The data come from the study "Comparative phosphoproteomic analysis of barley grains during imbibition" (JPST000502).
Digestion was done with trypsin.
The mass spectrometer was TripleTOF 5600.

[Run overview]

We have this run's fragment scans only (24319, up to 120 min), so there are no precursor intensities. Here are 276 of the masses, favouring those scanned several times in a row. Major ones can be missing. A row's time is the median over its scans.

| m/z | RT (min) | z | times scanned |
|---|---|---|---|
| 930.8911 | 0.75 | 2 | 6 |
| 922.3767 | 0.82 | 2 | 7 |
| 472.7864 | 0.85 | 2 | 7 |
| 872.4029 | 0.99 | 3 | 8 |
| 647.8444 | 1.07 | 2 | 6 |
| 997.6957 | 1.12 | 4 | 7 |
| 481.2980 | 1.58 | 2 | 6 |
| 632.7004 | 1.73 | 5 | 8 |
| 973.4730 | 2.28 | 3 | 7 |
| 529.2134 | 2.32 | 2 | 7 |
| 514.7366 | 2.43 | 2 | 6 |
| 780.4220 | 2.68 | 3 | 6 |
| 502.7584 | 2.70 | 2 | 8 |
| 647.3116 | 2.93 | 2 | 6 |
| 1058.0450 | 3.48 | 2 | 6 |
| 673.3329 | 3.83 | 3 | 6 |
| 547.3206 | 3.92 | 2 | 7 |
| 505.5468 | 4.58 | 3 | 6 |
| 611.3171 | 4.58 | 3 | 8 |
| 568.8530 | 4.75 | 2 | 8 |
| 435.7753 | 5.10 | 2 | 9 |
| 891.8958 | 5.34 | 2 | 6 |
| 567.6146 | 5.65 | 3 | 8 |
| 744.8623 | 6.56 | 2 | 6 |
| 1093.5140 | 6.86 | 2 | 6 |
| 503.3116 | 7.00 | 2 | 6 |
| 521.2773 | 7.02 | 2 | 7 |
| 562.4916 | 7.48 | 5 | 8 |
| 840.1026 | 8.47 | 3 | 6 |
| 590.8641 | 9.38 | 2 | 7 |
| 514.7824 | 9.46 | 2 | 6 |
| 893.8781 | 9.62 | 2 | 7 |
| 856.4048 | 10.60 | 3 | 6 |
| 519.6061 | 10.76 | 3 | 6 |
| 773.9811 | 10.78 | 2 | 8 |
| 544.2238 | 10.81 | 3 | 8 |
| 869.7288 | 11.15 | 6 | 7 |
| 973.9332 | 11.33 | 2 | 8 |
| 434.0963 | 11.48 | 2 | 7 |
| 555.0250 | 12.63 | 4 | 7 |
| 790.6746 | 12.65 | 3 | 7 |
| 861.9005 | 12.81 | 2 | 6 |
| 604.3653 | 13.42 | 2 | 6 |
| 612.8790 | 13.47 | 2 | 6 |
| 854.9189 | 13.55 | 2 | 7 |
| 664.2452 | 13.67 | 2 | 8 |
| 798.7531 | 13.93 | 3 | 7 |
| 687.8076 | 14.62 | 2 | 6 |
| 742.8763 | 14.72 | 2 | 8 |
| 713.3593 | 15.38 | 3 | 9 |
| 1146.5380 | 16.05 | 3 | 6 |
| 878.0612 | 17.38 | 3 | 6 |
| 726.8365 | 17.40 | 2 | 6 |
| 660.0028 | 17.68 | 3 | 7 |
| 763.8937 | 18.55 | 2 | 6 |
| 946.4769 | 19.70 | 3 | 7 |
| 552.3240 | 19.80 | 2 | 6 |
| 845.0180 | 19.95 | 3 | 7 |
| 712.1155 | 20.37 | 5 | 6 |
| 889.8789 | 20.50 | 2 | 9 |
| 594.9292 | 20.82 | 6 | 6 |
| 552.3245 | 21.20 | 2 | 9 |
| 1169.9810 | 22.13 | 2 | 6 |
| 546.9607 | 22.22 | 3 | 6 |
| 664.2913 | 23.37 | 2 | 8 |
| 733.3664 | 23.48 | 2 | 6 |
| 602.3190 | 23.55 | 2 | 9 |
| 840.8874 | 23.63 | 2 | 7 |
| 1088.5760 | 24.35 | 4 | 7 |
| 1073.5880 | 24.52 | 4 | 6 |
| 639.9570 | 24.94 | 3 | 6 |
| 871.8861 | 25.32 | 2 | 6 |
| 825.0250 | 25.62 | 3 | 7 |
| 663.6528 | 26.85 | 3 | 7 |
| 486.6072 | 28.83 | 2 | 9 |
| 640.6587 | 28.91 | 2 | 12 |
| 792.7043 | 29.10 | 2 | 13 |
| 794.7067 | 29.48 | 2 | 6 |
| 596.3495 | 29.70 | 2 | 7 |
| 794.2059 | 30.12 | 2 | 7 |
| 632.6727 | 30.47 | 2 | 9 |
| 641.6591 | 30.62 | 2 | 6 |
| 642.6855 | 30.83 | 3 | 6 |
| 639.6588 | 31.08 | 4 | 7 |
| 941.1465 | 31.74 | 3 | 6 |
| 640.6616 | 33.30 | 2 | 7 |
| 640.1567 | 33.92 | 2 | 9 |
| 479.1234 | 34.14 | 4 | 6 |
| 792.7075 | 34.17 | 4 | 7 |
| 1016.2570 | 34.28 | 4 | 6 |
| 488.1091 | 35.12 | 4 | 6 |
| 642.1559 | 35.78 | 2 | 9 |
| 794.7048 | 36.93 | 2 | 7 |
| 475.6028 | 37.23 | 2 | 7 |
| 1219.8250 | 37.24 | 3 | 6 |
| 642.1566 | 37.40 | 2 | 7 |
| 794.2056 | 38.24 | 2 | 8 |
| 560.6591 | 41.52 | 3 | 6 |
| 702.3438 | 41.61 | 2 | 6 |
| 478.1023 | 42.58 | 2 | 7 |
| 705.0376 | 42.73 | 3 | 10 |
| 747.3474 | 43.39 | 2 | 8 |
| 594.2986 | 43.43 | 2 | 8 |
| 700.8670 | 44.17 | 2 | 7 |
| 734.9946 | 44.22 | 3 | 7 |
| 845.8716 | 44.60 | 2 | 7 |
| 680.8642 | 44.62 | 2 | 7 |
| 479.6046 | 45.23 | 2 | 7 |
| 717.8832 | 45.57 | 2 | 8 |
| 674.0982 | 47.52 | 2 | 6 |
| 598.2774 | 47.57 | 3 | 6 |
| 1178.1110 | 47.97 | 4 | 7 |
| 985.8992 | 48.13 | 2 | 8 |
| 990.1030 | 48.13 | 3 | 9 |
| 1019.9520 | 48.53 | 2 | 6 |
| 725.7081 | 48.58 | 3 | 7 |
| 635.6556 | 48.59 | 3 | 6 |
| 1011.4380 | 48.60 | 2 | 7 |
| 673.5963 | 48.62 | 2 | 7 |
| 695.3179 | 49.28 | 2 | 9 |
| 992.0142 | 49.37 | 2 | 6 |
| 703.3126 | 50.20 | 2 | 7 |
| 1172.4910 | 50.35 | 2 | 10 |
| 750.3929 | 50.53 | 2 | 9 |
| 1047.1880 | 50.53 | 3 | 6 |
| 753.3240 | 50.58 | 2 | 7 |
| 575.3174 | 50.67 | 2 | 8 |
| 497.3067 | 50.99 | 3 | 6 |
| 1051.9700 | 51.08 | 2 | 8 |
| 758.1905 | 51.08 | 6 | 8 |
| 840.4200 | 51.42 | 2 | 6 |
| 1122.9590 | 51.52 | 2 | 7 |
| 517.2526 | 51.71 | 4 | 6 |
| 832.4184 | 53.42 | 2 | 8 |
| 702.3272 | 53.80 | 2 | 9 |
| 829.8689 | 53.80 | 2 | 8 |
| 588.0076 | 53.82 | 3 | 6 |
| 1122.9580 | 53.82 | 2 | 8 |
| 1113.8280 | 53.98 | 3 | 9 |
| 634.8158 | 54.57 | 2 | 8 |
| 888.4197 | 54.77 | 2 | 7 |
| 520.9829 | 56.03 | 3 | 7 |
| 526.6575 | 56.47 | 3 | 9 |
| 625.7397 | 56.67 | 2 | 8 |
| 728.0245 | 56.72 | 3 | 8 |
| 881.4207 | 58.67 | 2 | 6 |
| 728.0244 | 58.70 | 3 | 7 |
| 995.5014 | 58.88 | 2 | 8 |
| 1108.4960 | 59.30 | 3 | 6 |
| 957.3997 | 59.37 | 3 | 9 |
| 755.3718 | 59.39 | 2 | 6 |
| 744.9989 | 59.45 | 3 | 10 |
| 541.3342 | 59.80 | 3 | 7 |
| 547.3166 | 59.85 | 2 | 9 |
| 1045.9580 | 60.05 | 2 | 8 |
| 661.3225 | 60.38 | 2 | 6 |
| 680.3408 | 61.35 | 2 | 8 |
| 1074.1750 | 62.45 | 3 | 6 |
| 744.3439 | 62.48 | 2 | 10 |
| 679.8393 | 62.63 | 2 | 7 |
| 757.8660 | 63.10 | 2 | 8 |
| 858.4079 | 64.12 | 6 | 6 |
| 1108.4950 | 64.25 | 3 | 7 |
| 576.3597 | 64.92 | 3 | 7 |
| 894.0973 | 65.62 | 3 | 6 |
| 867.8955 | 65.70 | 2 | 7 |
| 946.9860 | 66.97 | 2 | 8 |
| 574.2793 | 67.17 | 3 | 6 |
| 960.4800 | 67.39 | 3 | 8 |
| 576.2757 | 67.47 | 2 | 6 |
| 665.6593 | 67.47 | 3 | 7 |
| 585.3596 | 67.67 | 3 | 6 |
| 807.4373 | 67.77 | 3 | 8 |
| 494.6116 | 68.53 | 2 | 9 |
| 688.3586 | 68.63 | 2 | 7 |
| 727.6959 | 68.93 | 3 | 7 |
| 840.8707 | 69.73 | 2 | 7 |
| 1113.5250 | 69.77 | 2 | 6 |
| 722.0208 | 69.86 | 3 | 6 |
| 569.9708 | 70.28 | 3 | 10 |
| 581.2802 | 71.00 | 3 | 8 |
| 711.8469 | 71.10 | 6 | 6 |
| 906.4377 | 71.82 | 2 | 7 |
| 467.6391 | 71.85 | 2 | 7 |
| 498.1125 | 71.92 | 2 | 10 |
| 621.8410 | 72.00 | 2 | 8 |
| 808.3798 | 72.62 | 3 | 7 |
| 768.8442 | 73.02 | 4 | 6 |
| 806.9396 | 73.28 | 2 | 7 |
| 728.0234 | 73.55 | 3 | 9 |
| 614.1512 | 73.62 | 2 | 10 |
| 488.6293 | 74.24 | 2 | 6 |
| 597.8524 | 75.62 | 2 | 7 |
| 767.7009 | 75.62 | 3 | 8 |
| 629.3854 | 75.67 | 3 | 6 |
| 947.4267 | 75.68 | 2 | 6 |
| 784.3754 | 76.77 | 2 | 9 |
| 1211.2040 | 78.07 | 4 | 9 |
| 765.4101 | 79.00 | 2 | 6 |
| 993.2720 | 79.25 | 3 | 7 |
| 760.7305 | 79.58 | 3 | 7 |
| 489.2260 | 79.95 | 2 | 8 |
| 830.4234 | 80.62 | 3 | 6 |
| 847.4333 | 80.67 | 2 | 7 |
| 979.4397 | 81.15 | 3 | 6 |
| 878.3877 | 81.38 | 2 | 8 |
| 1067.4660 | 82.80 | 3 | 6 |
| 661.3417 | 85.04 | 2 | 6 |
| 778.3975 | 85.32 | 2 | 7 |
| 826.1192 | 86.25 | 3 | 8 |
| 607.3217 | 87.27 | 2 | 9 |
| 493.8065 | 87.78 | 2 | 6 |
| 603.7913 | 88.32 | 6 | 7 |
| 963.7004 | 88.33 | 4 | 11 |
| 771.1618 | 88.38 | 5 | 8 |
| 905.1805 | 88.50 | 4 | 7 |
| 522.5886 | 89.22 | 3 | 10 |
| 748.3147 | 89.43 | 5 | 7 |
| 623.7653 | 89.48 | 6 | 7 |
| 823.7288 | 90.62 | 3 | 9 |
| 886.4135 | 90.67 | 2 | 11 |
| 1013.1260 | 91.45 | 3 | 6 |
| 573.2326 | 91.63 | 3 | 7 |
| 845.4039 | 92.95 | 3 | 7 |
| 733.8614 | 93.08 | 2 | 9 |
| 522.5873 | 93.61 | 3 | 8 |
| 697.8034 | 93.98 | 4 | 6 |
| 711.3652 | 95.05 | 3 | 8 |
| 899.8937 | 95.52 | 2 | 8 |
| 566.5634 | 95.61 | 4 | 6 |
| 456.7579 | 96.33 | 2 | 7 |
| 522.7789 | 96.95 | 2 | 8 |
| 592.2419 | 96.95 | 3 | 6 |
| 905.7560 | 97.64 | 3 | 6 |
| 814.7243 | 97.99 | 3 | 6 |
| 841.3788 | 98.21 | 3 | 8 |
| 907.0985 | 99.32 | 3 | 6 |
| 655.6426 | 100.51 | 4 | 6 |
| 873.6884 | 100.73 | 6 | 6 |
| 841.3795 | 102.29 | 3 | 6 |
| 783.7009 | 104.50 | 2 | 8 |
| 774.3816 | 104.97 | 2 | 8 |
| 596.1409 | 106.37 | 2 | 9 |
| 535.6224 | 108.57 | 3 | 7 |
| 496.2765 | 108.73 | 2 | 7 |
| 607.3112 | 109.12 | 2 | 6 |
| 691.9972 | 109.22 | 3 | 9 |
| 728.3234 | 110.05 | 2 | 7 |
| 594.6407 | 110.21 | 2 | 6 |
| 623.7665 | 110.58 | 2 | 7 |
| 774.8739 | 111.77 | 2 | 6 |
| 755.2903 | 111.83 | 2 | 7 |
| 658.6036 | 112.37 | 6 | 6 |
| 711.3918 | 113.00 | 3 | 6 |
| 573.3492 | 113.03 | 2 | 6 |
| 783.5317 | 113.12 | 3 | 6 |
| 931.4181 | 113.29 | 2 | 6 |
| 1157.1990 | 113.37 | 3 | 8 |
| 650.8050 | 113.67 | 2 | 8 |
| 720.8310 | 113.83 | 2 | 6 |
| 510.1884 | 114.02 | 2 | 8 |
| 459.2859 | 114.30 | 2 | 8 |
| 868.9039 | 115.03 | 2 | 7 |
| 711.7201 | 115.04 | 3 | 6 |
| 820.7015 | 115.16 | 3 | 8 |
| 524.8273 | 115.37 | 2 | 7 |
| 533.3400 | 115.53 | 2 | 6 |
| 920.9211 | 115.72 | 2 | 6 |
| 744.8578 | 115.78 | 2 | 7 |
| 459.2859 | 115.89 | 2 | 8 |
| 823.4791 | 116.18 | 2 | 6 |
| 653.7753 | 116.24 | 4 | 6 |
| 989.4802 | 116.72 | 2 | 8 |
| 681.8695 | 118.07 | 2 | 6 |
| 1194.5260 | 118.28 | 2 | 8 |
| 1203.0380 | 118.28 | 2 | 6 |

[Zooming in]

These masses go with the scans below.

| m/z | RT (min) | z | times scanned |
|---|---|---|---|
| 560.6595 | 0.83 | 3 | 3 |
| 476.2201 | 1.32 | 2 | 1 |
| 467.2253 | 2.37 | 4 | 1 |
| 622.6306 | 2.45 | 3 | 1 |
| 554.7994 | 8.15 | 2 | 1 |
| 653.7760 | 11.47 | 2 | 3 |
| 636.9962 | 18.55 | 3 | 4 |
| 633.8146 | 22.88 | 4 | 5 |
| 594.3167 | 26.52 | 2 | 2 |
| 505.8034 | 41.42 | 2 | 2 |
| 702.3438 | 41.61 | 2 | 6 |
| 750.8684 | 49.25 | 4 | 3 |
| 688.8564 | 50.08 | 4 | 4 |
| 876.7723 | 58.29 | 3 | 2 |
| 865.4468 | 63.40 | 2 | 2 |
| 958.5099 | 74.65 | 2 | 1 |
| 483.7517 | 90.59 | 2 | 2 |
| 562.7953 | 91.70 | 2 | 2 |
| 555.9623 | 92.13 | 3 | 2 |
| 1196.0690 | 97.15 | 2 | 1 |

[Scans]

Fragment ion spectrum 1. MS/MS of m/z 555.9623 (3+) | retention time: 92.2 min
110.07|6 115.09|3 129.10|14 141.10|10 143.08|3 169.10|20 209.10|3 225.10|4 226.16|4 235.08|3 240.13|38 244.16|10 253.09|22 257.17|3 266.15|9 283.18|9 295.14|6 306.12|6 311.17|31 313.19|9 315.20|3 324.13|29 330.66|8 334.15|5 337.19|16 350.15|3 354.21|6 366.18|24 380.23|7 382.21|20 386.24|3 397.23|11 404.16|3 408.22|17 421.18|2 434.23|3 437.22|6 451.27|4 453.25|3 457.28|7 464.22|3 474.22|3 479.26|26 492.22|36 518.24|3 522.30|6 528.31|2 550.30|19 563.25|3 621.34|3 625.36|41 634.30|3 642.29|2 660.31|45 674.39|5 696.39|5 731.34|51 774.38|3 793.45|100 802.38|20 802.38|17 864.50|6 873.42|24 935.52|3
Putative peptide: DHAPAPAAAAPAPAAAAPK, 0.99
Marked peaks:
ion	m/z
y9	793.45
b8	731.34
b7	660.31
y7	625.36
APA internal	240.13
b5	492.22
APAA internal	311.17
b3	324.13
PAPAAA internal	479.26
b8²⁺	366.18
b10	873.42
b2	253.09
AP internal	169.10
PAAAA internal	382.21
PAPAA internal	408.22
b9	802.38
APAP internal	337.19
y1-H2O	129.10
y9²⁺	397.23
y2	244.16
AP-CO internal	141.10
PAP internal	266.15
y7²⁺	313.19
b7²⁺	330.66
y5	457.28
b6²⁺	295.14
b3-H2O	306.12
b10²⁺	437.22
y10	864.50
H immonium	110.07
y8	696.39
y2-H2O	226.16
a2	225.10
AA internal	143.08
HA internal	209.10
y3	315.20
y4	386.24
y11	935.52
b2-H2O	235.08
b7-H2O	642.29
b4	421.18
y6	528.31

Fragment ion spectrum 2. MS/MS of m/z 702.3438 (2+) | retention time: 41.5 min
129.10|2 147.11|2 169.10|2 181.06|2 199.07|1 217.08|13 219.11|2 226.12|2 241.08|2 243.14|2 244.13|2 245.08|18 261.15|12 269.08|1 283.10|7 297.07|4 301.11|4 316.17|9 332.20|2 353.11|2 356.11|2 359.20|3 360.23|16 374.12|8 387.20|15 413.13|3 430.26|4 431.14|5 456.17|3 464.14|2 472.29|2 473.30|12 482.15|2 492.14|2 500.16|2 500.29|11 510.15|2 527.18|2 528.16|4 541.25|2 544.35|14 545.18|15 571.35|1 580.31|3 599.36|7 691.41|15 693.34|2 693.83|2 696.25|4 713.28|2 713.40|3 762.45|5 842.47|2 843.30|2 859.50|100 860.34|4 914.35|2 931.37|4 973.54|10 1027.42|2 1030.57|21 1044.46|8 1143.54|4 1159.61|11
Putative peptide: DEEGNPAFAIVNK, 0.95 or DEEGNPAFALVNK, 0.05
Mass alone cannot separate the I and L versions.
Marked peaks, taking the likeliest candidate:
ion	m/z
y8	859.50
y10	1030.57
b2	245.08
y3	360.23
y6	691.41
b5	545.18
PAFA internal	387.20
y5	544.35
a2	217.08
y4	473.30
y2	261.15
y11	1159.61
PAFAI internal	500.29
y9	973.54
PAF internal	316.17
b3	374.12
b10	1044.46
PAFAIV internal	599.36
EGN-H2O internal	283.10
b4	431.14
y7	762.45
b9	931.37
b8	860.34
b5-NH3	528.16
EGN internal	301.11
b11	1143.54
b7-NH3	696.25
y8²⁺	430.26
b4-H2O	413.13
y11²⁺	580.31
b3-H2O	356.11
p-NH3²⁺	693.83
y2-NH3	244.13
b8-NH3	843.30
PA internal	169.10
y1-H2O	129.10
b7	713.28
b9-NH3	914.35
p-H2O²⁺	693.34
b5-H2O	527.18
AF internal	219.11
FAI internal	332.20
b10-NH3	1027.42
y8-NH3	842.47
y1	147.11
y2-H2O	243.14

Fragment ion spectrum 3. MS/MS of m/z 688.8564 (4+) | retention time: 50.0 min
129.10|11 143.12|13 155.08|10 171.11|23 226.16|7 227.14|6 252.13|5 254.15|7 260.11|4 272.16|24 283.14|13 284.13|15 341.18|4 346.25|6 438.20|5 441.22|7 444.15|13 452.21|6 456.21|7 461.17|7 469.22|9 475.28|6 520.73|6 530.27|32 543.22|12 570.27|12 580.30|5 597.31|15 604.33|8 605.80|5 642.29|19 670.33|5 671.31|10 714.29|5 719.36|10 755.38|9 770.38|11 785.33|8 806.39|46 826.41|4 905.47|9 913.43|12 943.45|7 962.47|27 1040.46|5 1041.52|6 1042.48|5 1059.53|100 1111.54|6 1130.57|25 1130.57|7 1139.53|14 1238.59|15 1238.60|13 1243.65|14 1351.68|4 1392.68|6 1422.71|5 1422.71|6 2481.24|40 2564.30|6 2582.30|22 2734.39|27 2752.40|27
Putative peptide: VATPANWKPGEC[+57.0215]VVIAPGVSDEEAKK, 0.90
Marked peaks:
ion	m/z
y10	1059.53
y7	806.39
y23	2481.24
y10²⁺	530.27
y9	962.47
p	2752.40
y11	1130.57
b3	272.16
b2	171.11
y24	2582.30
PGEC[+57.0215]VV internal	642.29
PANWK internal	597.31
PGE internal	284.13
y12	1243.65
a2	143.12
PAN internal	283.14
PGEC[+57.0215] internal	444.15
PGEC[+57.0215]V internal	543.22
y1-H2O	129.10
y6	719.36
PG internal	155.08
PANW internal	469.22
y8	905.47
b14²⁺	755.38
y5	604.33
PGVSD internal	456.21
KP internal	226.16
b3-H2O	254.15
y3	346.25
y4	475.28
y10-H2O	1041.52
b13-H2O	1392.68
y24-H2O	2564.30
ATPA internal	341.18
C[+57.0215]V internal	260.11

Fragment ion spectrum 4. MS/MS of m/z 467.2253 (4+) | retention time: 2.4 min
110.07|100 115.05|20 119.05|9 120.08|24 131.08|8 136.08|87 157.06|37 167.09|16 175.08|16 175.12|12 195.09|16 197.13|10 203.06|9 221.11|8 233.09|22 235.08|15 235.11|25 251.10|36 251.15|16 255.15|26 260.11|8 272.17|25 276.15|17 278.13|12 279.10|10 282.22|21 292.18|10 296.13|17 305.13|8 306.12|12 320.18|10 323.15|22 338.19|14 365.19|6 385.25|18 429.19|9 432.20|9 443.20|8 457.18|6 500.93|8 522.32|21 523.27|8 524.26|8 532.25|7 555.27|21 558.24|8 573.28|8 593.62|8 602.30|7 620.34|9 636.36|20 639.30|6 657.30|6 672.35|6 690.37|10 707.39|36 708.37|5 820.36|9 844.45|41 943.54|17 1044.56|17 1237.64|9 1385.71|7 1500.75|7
Putative peptide: SDYDFGHTVHANHLPR, 0.90
Marked peaks:
ion	m/z
H immonium	110.07
Y immonium	136.08
y7	844.45
y6	707.39
DY-CO internal	251.10
y2-NH3	255.15
y2	272.17
F immonium	120.08
HAN internal	323.15
y4	522.32
y14³⁺	555.27
y5	636.36
y3	385.25
y9	1044.56
y8	943.54
HL internal	251.15
y1	175.12
DY internal	279.10
y6-NH3	690.37
b2	203.06
FGHT internal	443.20
y13³⁺	500.93
y15³⁺	593.62
y13	1500.75
y12	1385.71
b14³⁺	532.25
NHL internal	365.19
DFGH internal	457.18

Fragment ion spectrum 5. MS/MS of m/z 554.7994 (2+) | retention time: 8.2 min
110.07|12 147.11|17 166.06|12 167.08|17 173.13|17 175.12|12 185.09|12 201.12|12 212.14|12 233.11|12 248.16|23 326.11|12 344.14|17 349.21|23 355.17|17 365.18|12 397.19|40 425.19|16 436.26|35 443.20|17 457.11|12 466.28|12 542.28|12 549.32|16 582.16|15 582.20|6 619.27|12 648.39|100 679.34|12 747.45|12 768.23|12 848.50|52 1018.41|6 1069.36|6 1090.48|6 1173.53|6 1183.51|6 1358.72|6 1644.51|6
Putative peptide: EMTVVLSTTK, 0.99
Marked peaks:
ion	m/z
y6	648.39
y8	848.50
y2	248.16
y3	349.21
y1	147.11
b4-H2O	443.20
y5	549.32
y7	747.45

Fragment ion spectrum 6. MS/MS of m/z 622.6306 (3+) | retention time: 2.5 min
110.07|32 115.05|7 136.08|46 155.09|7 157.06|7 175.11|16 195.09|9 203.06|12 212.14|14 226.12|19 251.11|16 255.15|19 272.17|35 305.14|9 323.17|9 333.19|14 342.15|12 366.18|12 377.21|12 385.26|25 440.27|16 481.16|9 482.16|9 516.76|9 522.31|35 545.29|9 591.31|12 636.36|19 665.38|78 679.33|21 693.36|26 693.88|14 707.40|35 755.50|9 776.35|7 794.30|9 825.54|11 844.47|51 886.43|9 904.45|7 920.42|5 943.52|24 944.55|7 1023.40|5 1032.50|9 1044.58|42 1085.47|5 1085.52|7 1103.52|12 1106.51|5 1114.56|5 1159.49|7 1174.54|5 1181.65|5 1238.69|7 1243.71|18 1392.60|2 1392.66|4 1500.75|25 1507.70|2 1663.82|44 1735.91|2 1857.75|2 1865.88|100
The same neutral mass as scan 4, in a different charge state and at about the same time. Shared peaks include scan 4's y3, y4, y5, y6, y7, y8, y9 and y13.
Putative peptide: SDYDFGHTVHANHLPR, 0.90
Marked peaks:
ion	m/z
p	1865.88
y7	844.47
Y immonium	136.08
y14	1663.82
y9	1044.58
y6	707.40
y2	272.17
y4	522.31
H immonium	110.07
y12²⁺	693.36
y3	385.26
y13	1500.75
y8	943.52
y5	636.36
y2-NH3	255.15
y10²⁺	591.31
b2	203.06
b4	481.16
b10	1159.49
y10	1181.65

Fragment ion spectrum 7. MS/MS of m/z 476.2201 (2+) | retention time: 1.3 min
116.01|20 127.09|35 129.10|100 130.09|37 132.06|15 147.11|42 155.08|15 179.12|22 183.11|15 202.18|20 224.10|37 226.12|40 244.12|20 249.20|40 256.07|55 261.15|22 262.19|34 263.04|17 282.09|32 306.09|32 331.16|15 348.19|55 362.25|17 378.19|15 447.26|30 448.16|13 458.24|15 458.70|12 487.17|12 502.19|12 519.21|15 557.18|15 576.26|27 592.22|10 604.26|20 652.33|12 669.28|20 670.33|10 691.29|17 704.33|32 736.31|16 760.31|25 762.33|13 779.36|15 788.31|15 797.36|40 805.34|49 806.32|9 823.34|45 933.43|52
Putative peptide: KSDSGDAGSK, 0.40 or KSDGDTNSK, 0.15
More than one sequence is compatible with the scan.
Marked peaks, taking the likeliest candidate:
ion	m/z
b9	805.34
y9	823.34
y1	147.11
y1-NH3	130.09
y7-NH3	604.26
y8	736.31
b9-NH3	788.31
b3	331.16
y9-NH3	806.32

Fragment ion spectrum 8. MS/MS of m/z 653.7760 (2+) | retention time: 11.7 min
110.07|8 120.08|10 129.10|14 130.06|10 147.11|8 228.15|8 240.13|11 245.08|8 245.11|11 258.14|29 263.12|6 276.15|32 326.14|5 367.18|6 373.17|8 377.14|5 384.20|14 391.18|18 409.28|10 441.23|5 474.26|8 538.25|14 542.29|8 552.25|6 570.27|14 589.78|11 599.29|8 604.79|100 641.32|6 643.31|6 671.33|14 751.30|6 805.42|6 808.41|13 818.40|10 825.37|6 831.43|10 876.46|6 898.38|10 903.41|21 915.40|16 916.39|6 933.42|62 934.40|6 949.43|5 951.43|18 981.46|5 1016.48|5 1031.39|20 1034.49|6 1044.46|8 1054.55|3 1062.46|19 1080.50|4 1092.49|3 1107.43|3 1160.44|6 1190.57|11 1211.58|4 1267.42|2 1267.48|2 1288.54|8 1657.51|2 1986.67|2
Putative peptide: RASS[+79.9663]WTFDEK, 0.60 or RAS[+79.9663]SWTFDEK, 0.35
The doubt is over which residue is modified.
Marked peaks, taking the likeliest candidate:
ion	m/z
p-H3PO4²⁺	604.79
b8-H3PO4	933.42
y2	276.15
y2-H2O	258.14
b8	1031.39
b9-H3PO4	1062.46
y3	391.18
b4-H3PO4	384.20
y4	538.25
b5-H3PO4	570.27
b6-H3PO4	671.33
F immonium	120.08
b7-H3PO4	818.40
b7-H2O	898.38
y1	147.11
b2	228.15
y3-H2O	373.17
b9	1160.44
b6-H2O	751.30
y6	825.37
b7	916.39

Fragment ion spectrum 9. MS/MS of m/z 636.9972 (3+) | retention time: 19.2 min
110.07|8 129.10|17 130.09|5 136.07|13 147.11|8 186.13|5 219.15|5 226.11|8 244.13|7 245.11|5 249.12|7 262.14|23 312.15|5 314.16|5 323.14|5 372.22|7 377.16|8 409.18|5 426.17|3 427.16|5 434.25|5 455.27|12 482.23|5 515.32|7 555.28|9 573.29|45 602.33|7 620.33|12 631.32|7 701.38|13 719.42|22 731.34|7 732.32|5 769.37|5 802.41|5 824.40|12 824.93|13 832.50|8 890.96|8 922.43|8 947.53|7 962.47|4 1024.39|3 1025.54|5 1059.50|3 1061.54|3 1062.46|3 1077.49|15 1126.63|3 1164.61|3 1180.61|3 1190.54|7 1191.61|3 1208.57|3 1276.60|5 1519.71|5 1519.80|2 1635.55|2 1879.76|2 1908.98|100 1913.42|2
Putative peptide: KGSVTFVIDC[+57.0215]TKPVDDK, 0.99
Marked peaks:
ion	m/z
p	1908.98
y5	573.29
y2	262.14
b7	719.42
y1-H2O	129.10
y9	1077.49
y6	701.38
b6	620.33
y5-H2O	555.28
y3	377.16
y16²⁺	890.96
b8	832.50
b6-H2O	602.33
y2-H2O	244.13
b4	372.22
p-NH3³⁺	631.32
b9	947.53
y1-NH3	130.09
y2-NH3	245.11
y13²⁺	769.37
y8	962.47

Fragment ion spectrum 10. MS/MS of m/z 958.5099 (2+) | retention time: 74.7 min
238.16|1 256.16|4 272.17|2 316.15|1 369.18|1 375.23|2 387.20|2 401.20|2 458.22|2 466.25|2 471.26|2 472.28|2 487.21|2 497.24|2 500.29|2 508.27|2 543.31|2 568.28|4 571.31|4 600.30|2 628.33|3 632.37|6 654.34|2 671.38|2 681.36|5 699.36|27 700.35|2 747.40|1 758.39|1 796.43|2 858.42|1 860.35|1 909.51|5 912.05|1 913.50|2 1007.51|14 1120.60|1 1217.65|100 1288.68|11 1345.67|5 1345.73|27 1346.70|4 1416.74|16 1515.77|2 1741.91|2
Putative peptide: ALSEVAGAPLPYDSVTAVR, 0.85
Marked peaks:
ion	m/z
y11	1217.65
b8	699.36
y13	1345.73
y14	1416.74
y9	1007.51
y12	1288.68
y6	632.37
b10	909.51
b8-H2O	681.36
b6	571.31
b7	628.33
PLPY internal	471.26
b4	401.20
a6	543.31
b18	1741.91
y14-NH3²⁺	700.35
b9	796.43
SEV internal	316.15
y7	747.40
y10	1120.60

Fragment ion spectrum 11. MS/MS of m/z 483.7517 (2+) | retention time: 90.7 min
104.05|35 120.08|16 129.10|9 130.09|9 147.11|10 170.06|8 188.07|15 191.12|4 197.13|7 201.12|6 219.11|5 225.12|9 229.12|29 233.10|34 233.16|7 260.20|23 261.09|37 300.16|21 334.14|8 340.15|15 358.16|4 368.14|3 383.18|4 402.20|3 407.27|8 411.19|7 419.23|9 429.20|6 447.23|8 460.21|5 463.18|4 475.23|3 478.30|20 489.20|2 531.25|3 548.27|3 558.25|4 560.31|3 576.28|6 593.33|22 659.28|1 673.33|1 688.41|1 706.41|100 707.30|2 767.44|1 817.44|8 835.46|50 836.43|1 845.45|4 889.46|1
Putative peptide: MELDAFLK, 0.99
Marked peaks:
ion	m/z
y6	706.41
y7	835.46
b2	261.09
M immonium	104.05
a2	233.10
LD internal	229.12
y2	260.20
y5	593.33
LDA internal	300.16
y4	478.30
F immonium	120.08
ELD-H2O internal	340.15
y1	147.11
y1-NH3	130.09
DAF internal	334.14
y3	407.27
y7-H2O	817.44
LDAF internal	447.23
LD-CO internal	201.12
AF internal	219.11
ELD internal	358.16
p-NH3²⁺	475.23
b4	489.20
b6	707.30
y6-H2O	688.41

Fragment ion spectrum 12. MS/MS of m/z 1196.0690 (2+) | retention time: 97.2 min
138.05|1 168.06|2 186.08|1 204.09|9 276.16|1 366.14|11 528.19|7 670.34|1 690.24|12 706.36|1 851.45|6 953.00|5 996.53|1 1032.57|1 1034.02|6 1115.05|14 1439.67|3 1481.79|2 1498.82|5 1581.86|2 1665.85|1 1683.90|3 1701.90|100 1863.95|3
Putative peptide: NLDLDVNLVNITRGS[+79.9663]M[+15.9949]T[+79.9663]ALR, 0.25 or NLDLDVNLVNIT[+79.9663]RGS[+79.9663]M[+15.9949]TALR, 0.20 or NLDLDVNLVNIT[+79.9663]RGSM[+15.9949]T[+79.9663]ALR, 0.15
The doubt is over which residue is modified.
Marked peaks, taking the likeliest candidate:
ion	m/z
b9	996.53
b6	670.34

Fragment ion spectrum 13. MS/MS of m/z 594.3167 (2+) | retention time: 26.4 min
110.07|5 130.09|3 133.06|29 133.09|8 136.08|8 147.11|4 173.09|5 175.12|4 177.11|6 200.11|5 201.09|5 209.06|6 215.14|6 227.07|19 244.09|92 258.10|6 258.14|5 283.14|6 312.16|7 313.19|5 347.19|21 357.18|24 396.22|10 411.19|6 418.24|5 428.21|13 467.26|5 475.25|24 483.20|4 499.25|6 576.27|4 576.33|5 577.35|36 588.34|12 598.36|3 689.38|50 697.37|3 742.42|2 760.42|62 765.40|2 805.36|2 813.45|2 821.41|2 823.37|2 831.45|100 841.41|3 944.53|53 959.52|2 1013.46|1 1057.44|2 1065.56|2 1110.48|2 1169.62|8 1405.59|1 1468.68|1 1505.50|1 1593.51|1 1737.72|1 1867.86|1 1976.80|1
Putative peptide: DQLAATLGAAEK, 0.99
Marked peaks:
ion	m/z
y9	831.45
b2	244.09
y8	760.42
y10	944.53
y7	689.38
y5	475.25
b3	357.18
y3	347.19
b2-NH3	227.07
b4	428.21
y6	588.34
b4-NH3	411.19
b5	499.25
AT internal	173.09
y2-H2O	258.14
y4	418.24
y1	147.11
y1-NH3	130.09
y8-H2O	742.42
y9-H2O	813.45

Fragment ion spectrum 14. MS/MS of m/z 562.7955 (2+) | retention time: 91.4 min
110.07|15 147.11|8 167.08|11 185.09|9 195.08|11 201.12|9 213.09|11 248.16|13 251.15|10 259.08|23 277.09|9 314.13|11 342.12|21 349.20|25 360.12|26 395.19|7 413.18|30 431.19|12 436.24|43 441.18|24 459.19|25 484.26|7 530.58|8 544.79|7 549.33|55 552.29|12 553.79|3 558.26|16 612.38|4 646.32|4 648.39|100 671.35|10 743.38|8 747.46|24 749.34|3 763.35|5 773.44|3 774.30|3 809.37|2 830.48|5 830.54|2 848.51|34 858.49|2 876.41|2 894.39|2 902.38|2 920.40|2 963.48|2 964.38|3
Relative to scan 5, the neutral mass is about 15.99 Da heavier. The peaks in common include scan 5's y1, y2, y5, y6, y7 and y8.
Putative peptide: EM[+15.9949]TVVLSTTK, 0.99
Marked peaks:
ion	m/z
y6	648.39
y5	549.33
y4	436.24
y8	848.51
b3-H2O	360.12
b4-H2O	459.19
y3	349.20
y7	747.46
b2-H2O	259.08
b5-H2O	558.26
y2	248.16
b2-CH4SO	213.09
b6-H2O	671.35
b2	277.09
TV internal	201.12
y1	147.11
p-H2O²⁺	553.79

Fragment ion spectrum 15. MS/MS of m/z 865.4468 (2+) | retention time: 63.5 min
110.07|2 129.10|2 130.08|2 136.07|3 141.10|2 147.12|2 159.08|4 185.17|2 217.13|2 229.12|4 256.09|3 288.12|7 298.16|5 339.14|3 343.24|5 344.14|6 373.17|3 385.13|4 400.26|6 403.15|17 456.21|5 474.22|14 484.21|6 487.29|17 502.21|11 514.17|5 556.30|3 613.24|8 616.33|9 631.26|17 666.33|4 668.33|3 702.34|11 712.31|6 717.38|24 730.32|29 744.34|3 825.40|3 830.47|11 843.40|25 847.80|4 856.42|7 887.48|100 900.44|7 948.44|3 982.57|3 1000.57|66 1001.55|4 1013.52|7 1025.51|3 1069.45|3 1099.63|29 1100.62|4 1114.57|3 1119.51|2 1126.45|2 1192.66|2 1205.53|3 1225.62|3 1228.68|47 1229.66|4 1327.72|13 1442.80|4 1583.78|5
Putative peptide: TGEDVEVIGLTESGPVK, 0.99
Marked peaks:
ion	m/z
y9	887.48
y10	1000.57
y12	1228.68
b7	730.32
y11	1099.63
b8	843.40
y7	717.38
y5	487.29
b4	403.15
b6	631.26
a5	474.22
y13	1327.72
b5	502.21
a7	702.34
y8	830.47
y6	616.33
b6-H2O	613.24
b3	288.12
b10	1013.52
b9	900.44
y4	400.26
b5-H2O	484.21
b7-H2O	712.31
y3	343.24
b16	1583.78
b2	159.08
y14	1442.80
b8-H2O	825.40
y10-H2O	982.57
b11	1114.57
y1-H2O	129.10

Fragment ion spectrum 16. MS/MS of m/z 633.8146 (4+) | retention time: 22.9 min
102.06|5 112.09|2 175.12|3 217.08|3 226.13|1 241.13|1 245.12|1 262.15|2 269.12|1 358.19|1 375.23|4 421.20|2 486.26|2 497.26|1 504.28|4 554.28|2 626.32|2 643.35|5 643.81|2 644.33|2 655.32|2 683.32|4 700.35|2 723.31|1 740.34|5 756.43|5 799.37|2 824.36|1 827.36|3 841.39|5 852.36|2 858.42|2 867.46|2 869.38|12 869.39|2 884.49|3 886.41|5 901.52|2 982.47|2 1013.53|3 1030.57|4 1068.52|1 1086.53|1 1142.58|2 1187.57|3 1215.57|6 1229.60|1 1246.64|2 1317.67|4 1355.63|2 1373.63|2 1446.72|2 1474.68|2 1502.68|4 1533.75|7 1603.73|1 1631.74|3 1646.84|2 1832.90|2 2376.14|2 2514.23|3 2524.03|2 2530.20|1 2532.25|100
Putative peptide: RFGMAMFLMPIT[+79.9663]TAGLNQLPSR, 0.25 or RFGMAMFLMPITT[+79.9663]AGLNQLPSR, 0.20
The doubt is over which residue is modified.
Marked peaks, taking the likeliest candidate:
ion	m/z
p	2532.25
b7	841.39
y1	175.12
b14-NH3	1631.74
y8	884.49
y8-NH3	867.46
R-NH3 immonium	112.09
y2	262.15
b7²⁺	421.20
y21	2376.14
b7-NH3	824.36
y2-NH3	245.12
y19²⁺	1086.53

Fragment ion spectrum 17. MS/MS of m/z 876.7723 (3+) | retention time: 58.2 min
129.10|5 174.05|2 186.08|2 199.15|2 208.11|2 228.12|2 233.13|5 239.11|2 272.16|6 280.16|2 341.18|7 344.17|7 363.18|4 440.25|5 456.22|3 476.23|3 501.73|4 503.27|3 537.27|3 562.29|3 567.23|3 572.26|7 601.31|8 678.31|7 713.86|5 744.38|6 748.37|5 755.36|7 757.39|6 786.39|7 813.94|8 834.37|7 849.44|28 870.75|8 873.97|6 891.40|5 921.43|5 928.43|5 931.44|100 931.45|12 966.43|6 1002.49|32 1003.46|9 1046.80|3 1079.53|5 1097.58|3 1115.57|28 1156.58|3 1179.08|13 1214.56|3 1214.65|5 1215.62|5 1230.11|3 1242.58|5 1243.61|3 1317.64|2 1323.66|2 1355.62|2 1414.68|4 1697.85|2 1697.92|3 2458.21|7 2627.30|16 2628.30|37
Putative peptide: none found

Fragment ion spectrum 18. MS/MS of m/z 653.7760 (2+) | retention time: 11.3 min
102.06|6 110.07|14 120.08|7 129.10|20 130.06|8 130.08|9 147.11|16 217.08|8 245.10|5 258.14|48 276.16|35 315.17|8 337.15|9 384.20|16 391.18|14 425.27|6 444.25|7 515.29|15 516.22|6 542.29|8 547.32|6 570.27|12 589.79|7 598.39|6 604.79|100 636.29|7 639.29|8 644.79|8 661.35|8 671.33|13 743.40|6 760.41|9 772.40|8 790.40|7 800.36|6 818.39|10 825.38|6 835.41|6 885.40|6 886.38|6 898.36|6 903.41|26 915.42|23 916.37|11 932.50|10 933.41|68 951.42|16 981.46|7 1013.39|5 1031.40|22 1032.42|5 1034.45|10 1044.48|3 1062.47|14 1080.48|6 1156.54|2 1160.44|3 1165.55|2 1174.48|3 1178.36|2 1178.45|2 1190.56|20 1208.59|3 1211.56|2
Putative peptide: RASS[+79.9663]WTFDEK, 0.90 or RAS[+79.9663]SWTFDEK, 0.10
The doubt is over which residue is modified.
Marked peaks, taking the likeliest candidate:
ion	m/z
p-H3PO4²⁺	604.79
b8-H3PO4	933.41
y2-H2O	258.14
y2	276.16
b8	1031.40
y1-H2O	129.10
y1	147.11
b4-H3PO4	384.20
b9-H3PO4	1062.47
y3	391.18
b6-H3PO4	671.33
b5-H3PO4	570.27
b7	916.37
b7-H3PO4	818.39
y1-NH3	130.08
b3	315.17
y5	639.29
F immonium	120.08
b7-H2O	898.36
y6	825.38
b8-H2O	1013.39
b9	1160.44

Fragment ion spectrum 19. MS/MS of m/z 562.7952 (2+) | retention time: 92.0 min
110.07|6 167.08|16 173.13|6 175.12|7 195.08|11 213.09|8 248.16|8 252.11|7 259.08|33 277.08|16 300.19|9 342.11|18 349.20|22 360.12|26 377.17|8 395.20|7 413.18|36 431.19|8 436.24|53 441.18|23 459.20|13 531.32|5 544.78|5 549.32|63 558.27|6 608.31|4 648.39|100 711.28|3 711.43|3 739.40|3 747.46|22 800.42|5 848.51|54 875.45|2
Same precursor as scan 14. The peaks in common include scan 14's b2, y2, y4, y5, y6, y7 and y8.
Putative peptide: EM[+15.9949]TVVLSTTK, 0.99
Marked peaks:
ion	m/z
y6	648.39
y5	549.32
y8	848.51
y4	436.24
b2-H2O	259.08
b3-H2O	360.12
y7	747.46
b2	277.08
y2	248.16
b2-CH4SO	213.09

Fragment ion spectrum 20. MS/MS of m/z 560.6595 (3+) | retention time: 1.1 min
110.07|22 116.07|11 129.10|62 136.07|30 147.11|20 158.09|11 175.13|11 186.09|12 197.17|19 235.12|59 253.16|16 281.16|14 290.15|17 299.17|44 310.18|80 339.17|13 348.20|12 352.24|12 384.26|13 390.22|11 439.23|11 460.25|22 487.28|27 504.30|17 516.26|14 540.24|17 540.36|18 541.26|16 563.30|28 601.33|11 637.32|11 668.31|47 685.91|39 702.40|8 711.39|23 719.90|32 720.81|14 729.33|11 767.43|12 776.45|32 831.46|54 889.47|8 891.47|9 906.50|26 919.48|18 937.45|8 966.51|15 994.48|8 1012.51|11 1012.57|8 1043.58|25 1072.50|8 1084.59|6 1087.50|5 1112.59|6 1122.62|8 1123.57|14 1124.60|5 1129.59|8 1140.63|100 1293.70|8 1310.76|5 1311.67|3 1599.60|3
Putative peptide: KIQGIPHLRPTEYK, 0.99
Marked peaks:
ion	m/z
y9	1140.63
y2	310.18
y1-H2O	129.10
IQG internal	299.17
b12²⁺	685.91
y12²⁺	719.90
y13²⁺	776.45
Y immonium	136.07
y7	906.50
y8	1043.58
y12-NH3²⁺	711.39
H immonium	110.07
y1	147.11
b5	540.36
b13²⁺	767.43
IPH internal	348.20
b3-H2O	352.24
y5	637.32
y7-NH3	889.47
y9-H2O	1122.62
y11-NH3	1293.70

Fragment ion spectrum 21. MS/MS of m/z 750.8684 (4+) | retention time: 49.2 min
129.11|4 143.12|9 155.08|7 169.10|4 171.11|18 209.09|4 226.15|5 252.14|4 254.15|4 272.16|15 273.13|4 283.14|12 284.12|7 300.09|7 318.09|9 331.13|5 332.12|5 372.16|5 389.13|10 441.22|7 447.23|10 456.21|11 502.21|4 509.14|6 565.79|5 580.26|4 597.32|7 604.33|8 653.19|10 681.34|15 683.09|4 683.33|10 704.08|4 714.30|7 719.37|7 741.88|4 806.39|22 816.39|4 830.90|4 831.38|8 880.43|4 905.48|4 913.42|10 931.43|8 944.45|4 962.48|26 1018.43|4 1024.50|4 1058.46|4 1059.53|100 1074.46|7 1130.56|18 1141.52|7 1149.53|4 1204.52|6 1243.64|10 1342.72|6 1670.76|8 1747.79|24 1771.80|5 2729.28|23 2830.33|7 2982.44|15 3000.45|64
Putative peptide: VATPANWKPGEC[+305.0682]VVIAPGVSDEEAKK, 0.35
Marked peaks:
ion	m/z
y10	1059.53
p	3000.45
y9	962.48
y23	2729.28
y7	806.39
y11	1130.56
b2	171.11
b3	272.16
PAN internal	283.14
PGVSD internal	456.21
y12	1243.64
a2	143.12
y5	604.33
PG internal	155.08
PGE internal	284.12
y24	2830.33
y13	1342.72
KP internal	226.15
ANW internal	372.16
y11²⁺	565.79
PA internal	169.10
b3-H2O	254.15
y20³⁺	816.39
y9-H2O	944.45

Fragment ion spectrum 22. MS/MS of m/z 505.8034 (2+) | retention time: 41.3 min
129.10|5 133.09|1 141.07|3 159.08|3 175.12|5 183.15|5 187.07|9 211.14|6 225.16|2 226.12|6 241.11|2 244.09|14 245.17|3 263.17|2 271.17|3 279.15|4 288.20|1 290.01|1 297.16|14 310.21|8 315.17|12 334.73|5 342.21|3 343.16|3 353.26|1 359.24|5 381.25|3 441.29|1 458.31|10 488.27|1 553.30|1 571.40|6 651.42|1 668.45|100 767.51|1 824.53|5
Putative peptide: ADGVPLVAIR, 0.99
Marked peaks:
ion	m/z
y6	668.45
b3	244.09
a4	315.17
y4	458.31
b2	187.07
y5	571.40
y3	359.24
y6²⁺	334.73
y1	175.12
y8	824.53
PLVA internal	381.25
a2	159.08
b4	343.16
y3-NH3	342.21
y2-NH3	271.17
y2	288.20
b6	553.30
y6-NH3	651.42
y7	767.51

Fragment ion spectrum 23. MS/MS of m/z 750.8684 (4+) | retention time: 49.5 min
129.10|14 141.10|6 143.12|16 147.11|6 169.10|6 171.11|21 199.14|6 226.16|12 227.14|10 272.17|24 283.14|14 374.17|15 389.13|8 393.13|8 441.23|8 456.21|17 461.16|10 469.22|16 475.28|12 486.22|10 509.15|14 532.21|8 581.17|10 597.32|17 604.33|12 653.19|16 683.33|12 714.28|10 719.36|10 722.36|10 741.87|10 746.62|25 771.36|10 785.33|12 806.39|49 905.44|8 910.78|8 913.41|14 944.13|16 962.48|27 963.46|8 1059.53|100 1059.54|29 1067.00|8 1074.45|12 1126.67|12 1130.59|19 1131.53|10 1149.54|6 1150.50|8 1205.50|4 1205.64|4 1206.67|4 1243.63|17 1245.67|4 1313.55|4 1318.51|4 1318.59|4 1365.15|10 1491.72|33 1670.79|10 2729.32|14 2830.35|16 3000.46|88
Putative peptide: VATPANWKPGEC[+305.0682]VVIAPGVSDEEAKK, 0.35
Marked peaks:
ion	m/z
y10	1059.53
y7	806.39
y9	962.48
p-NH3⁴⁺	746.62
b3	272.17
b2	171.11
PANWK internal	597.32
y12	1243.63
a2	143.12
PANW internal	469.22
y24³⁺	944.13
y24	2830.35
PAN internal	283.14
y23	2729.32
y4	475.28
y5	604.33
y23²⁺	1365.15
y6	719.36
b7-H2O	722.36
y18²⁺	1067.00
y1	147.11
VV internal	199.14

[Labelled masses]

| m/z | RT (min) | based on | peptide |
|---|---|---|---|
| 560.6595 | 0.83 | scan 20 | KIQGIPHLRPTEYK |
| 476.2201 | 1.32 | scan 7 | KSDSGDAGSK (only a guess) |
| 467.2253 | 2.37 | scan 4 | SDYDFGHTVHANHLPR |
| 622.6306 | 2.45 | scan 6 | SDYDFGHTVHANHLPR |
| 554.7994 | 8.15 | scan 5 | EMTVVLSTTK |
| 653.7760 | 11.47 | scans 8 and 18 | RASS[+79.9663]WTFDEK (site uncertain) |
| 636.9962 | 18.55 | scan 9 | KGSVTFVIDC[+57.0215]TKPVDDK |
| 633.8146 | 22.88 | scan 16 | RFGMAMFLMPIT[+79.9663]TAGLNQLPSR (only a guess) |
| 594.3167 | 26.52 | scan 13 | DQLAATLGAAEK |
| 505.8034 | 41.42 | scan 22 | ADGVPLVAIR |
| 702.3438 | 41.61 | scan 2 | DEEGNPAFAIVNK |
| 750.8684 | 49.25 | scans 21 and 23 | VATPANWKPGEC[+305.0682]VVIAPGVSDEEAKK (only a guess) |
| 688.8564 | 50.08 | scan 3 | VATPANWKPGEC[+57.0215]VVIAPGVSDEEAKK |
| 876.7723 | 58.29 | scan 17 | not assigned |
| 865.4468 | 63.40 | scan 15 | TGEDVEVIGLTESGPVK |
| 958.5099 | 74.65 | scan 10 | ALSEVAGAPLPYDSVTAVR |
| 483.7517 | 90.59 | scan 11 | MELDAFLK |
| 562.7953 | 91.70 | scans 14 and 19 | EM[+15.9949]TVVLSTTK |
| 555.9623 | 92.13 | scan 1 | DHAPAPAAAAPAPAAAAPK |
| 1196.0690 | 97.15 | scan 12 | NLDLDVNLVNITRGS[+79.9663]M[+15.9949]T[+79.9663]ALR (only a guess) |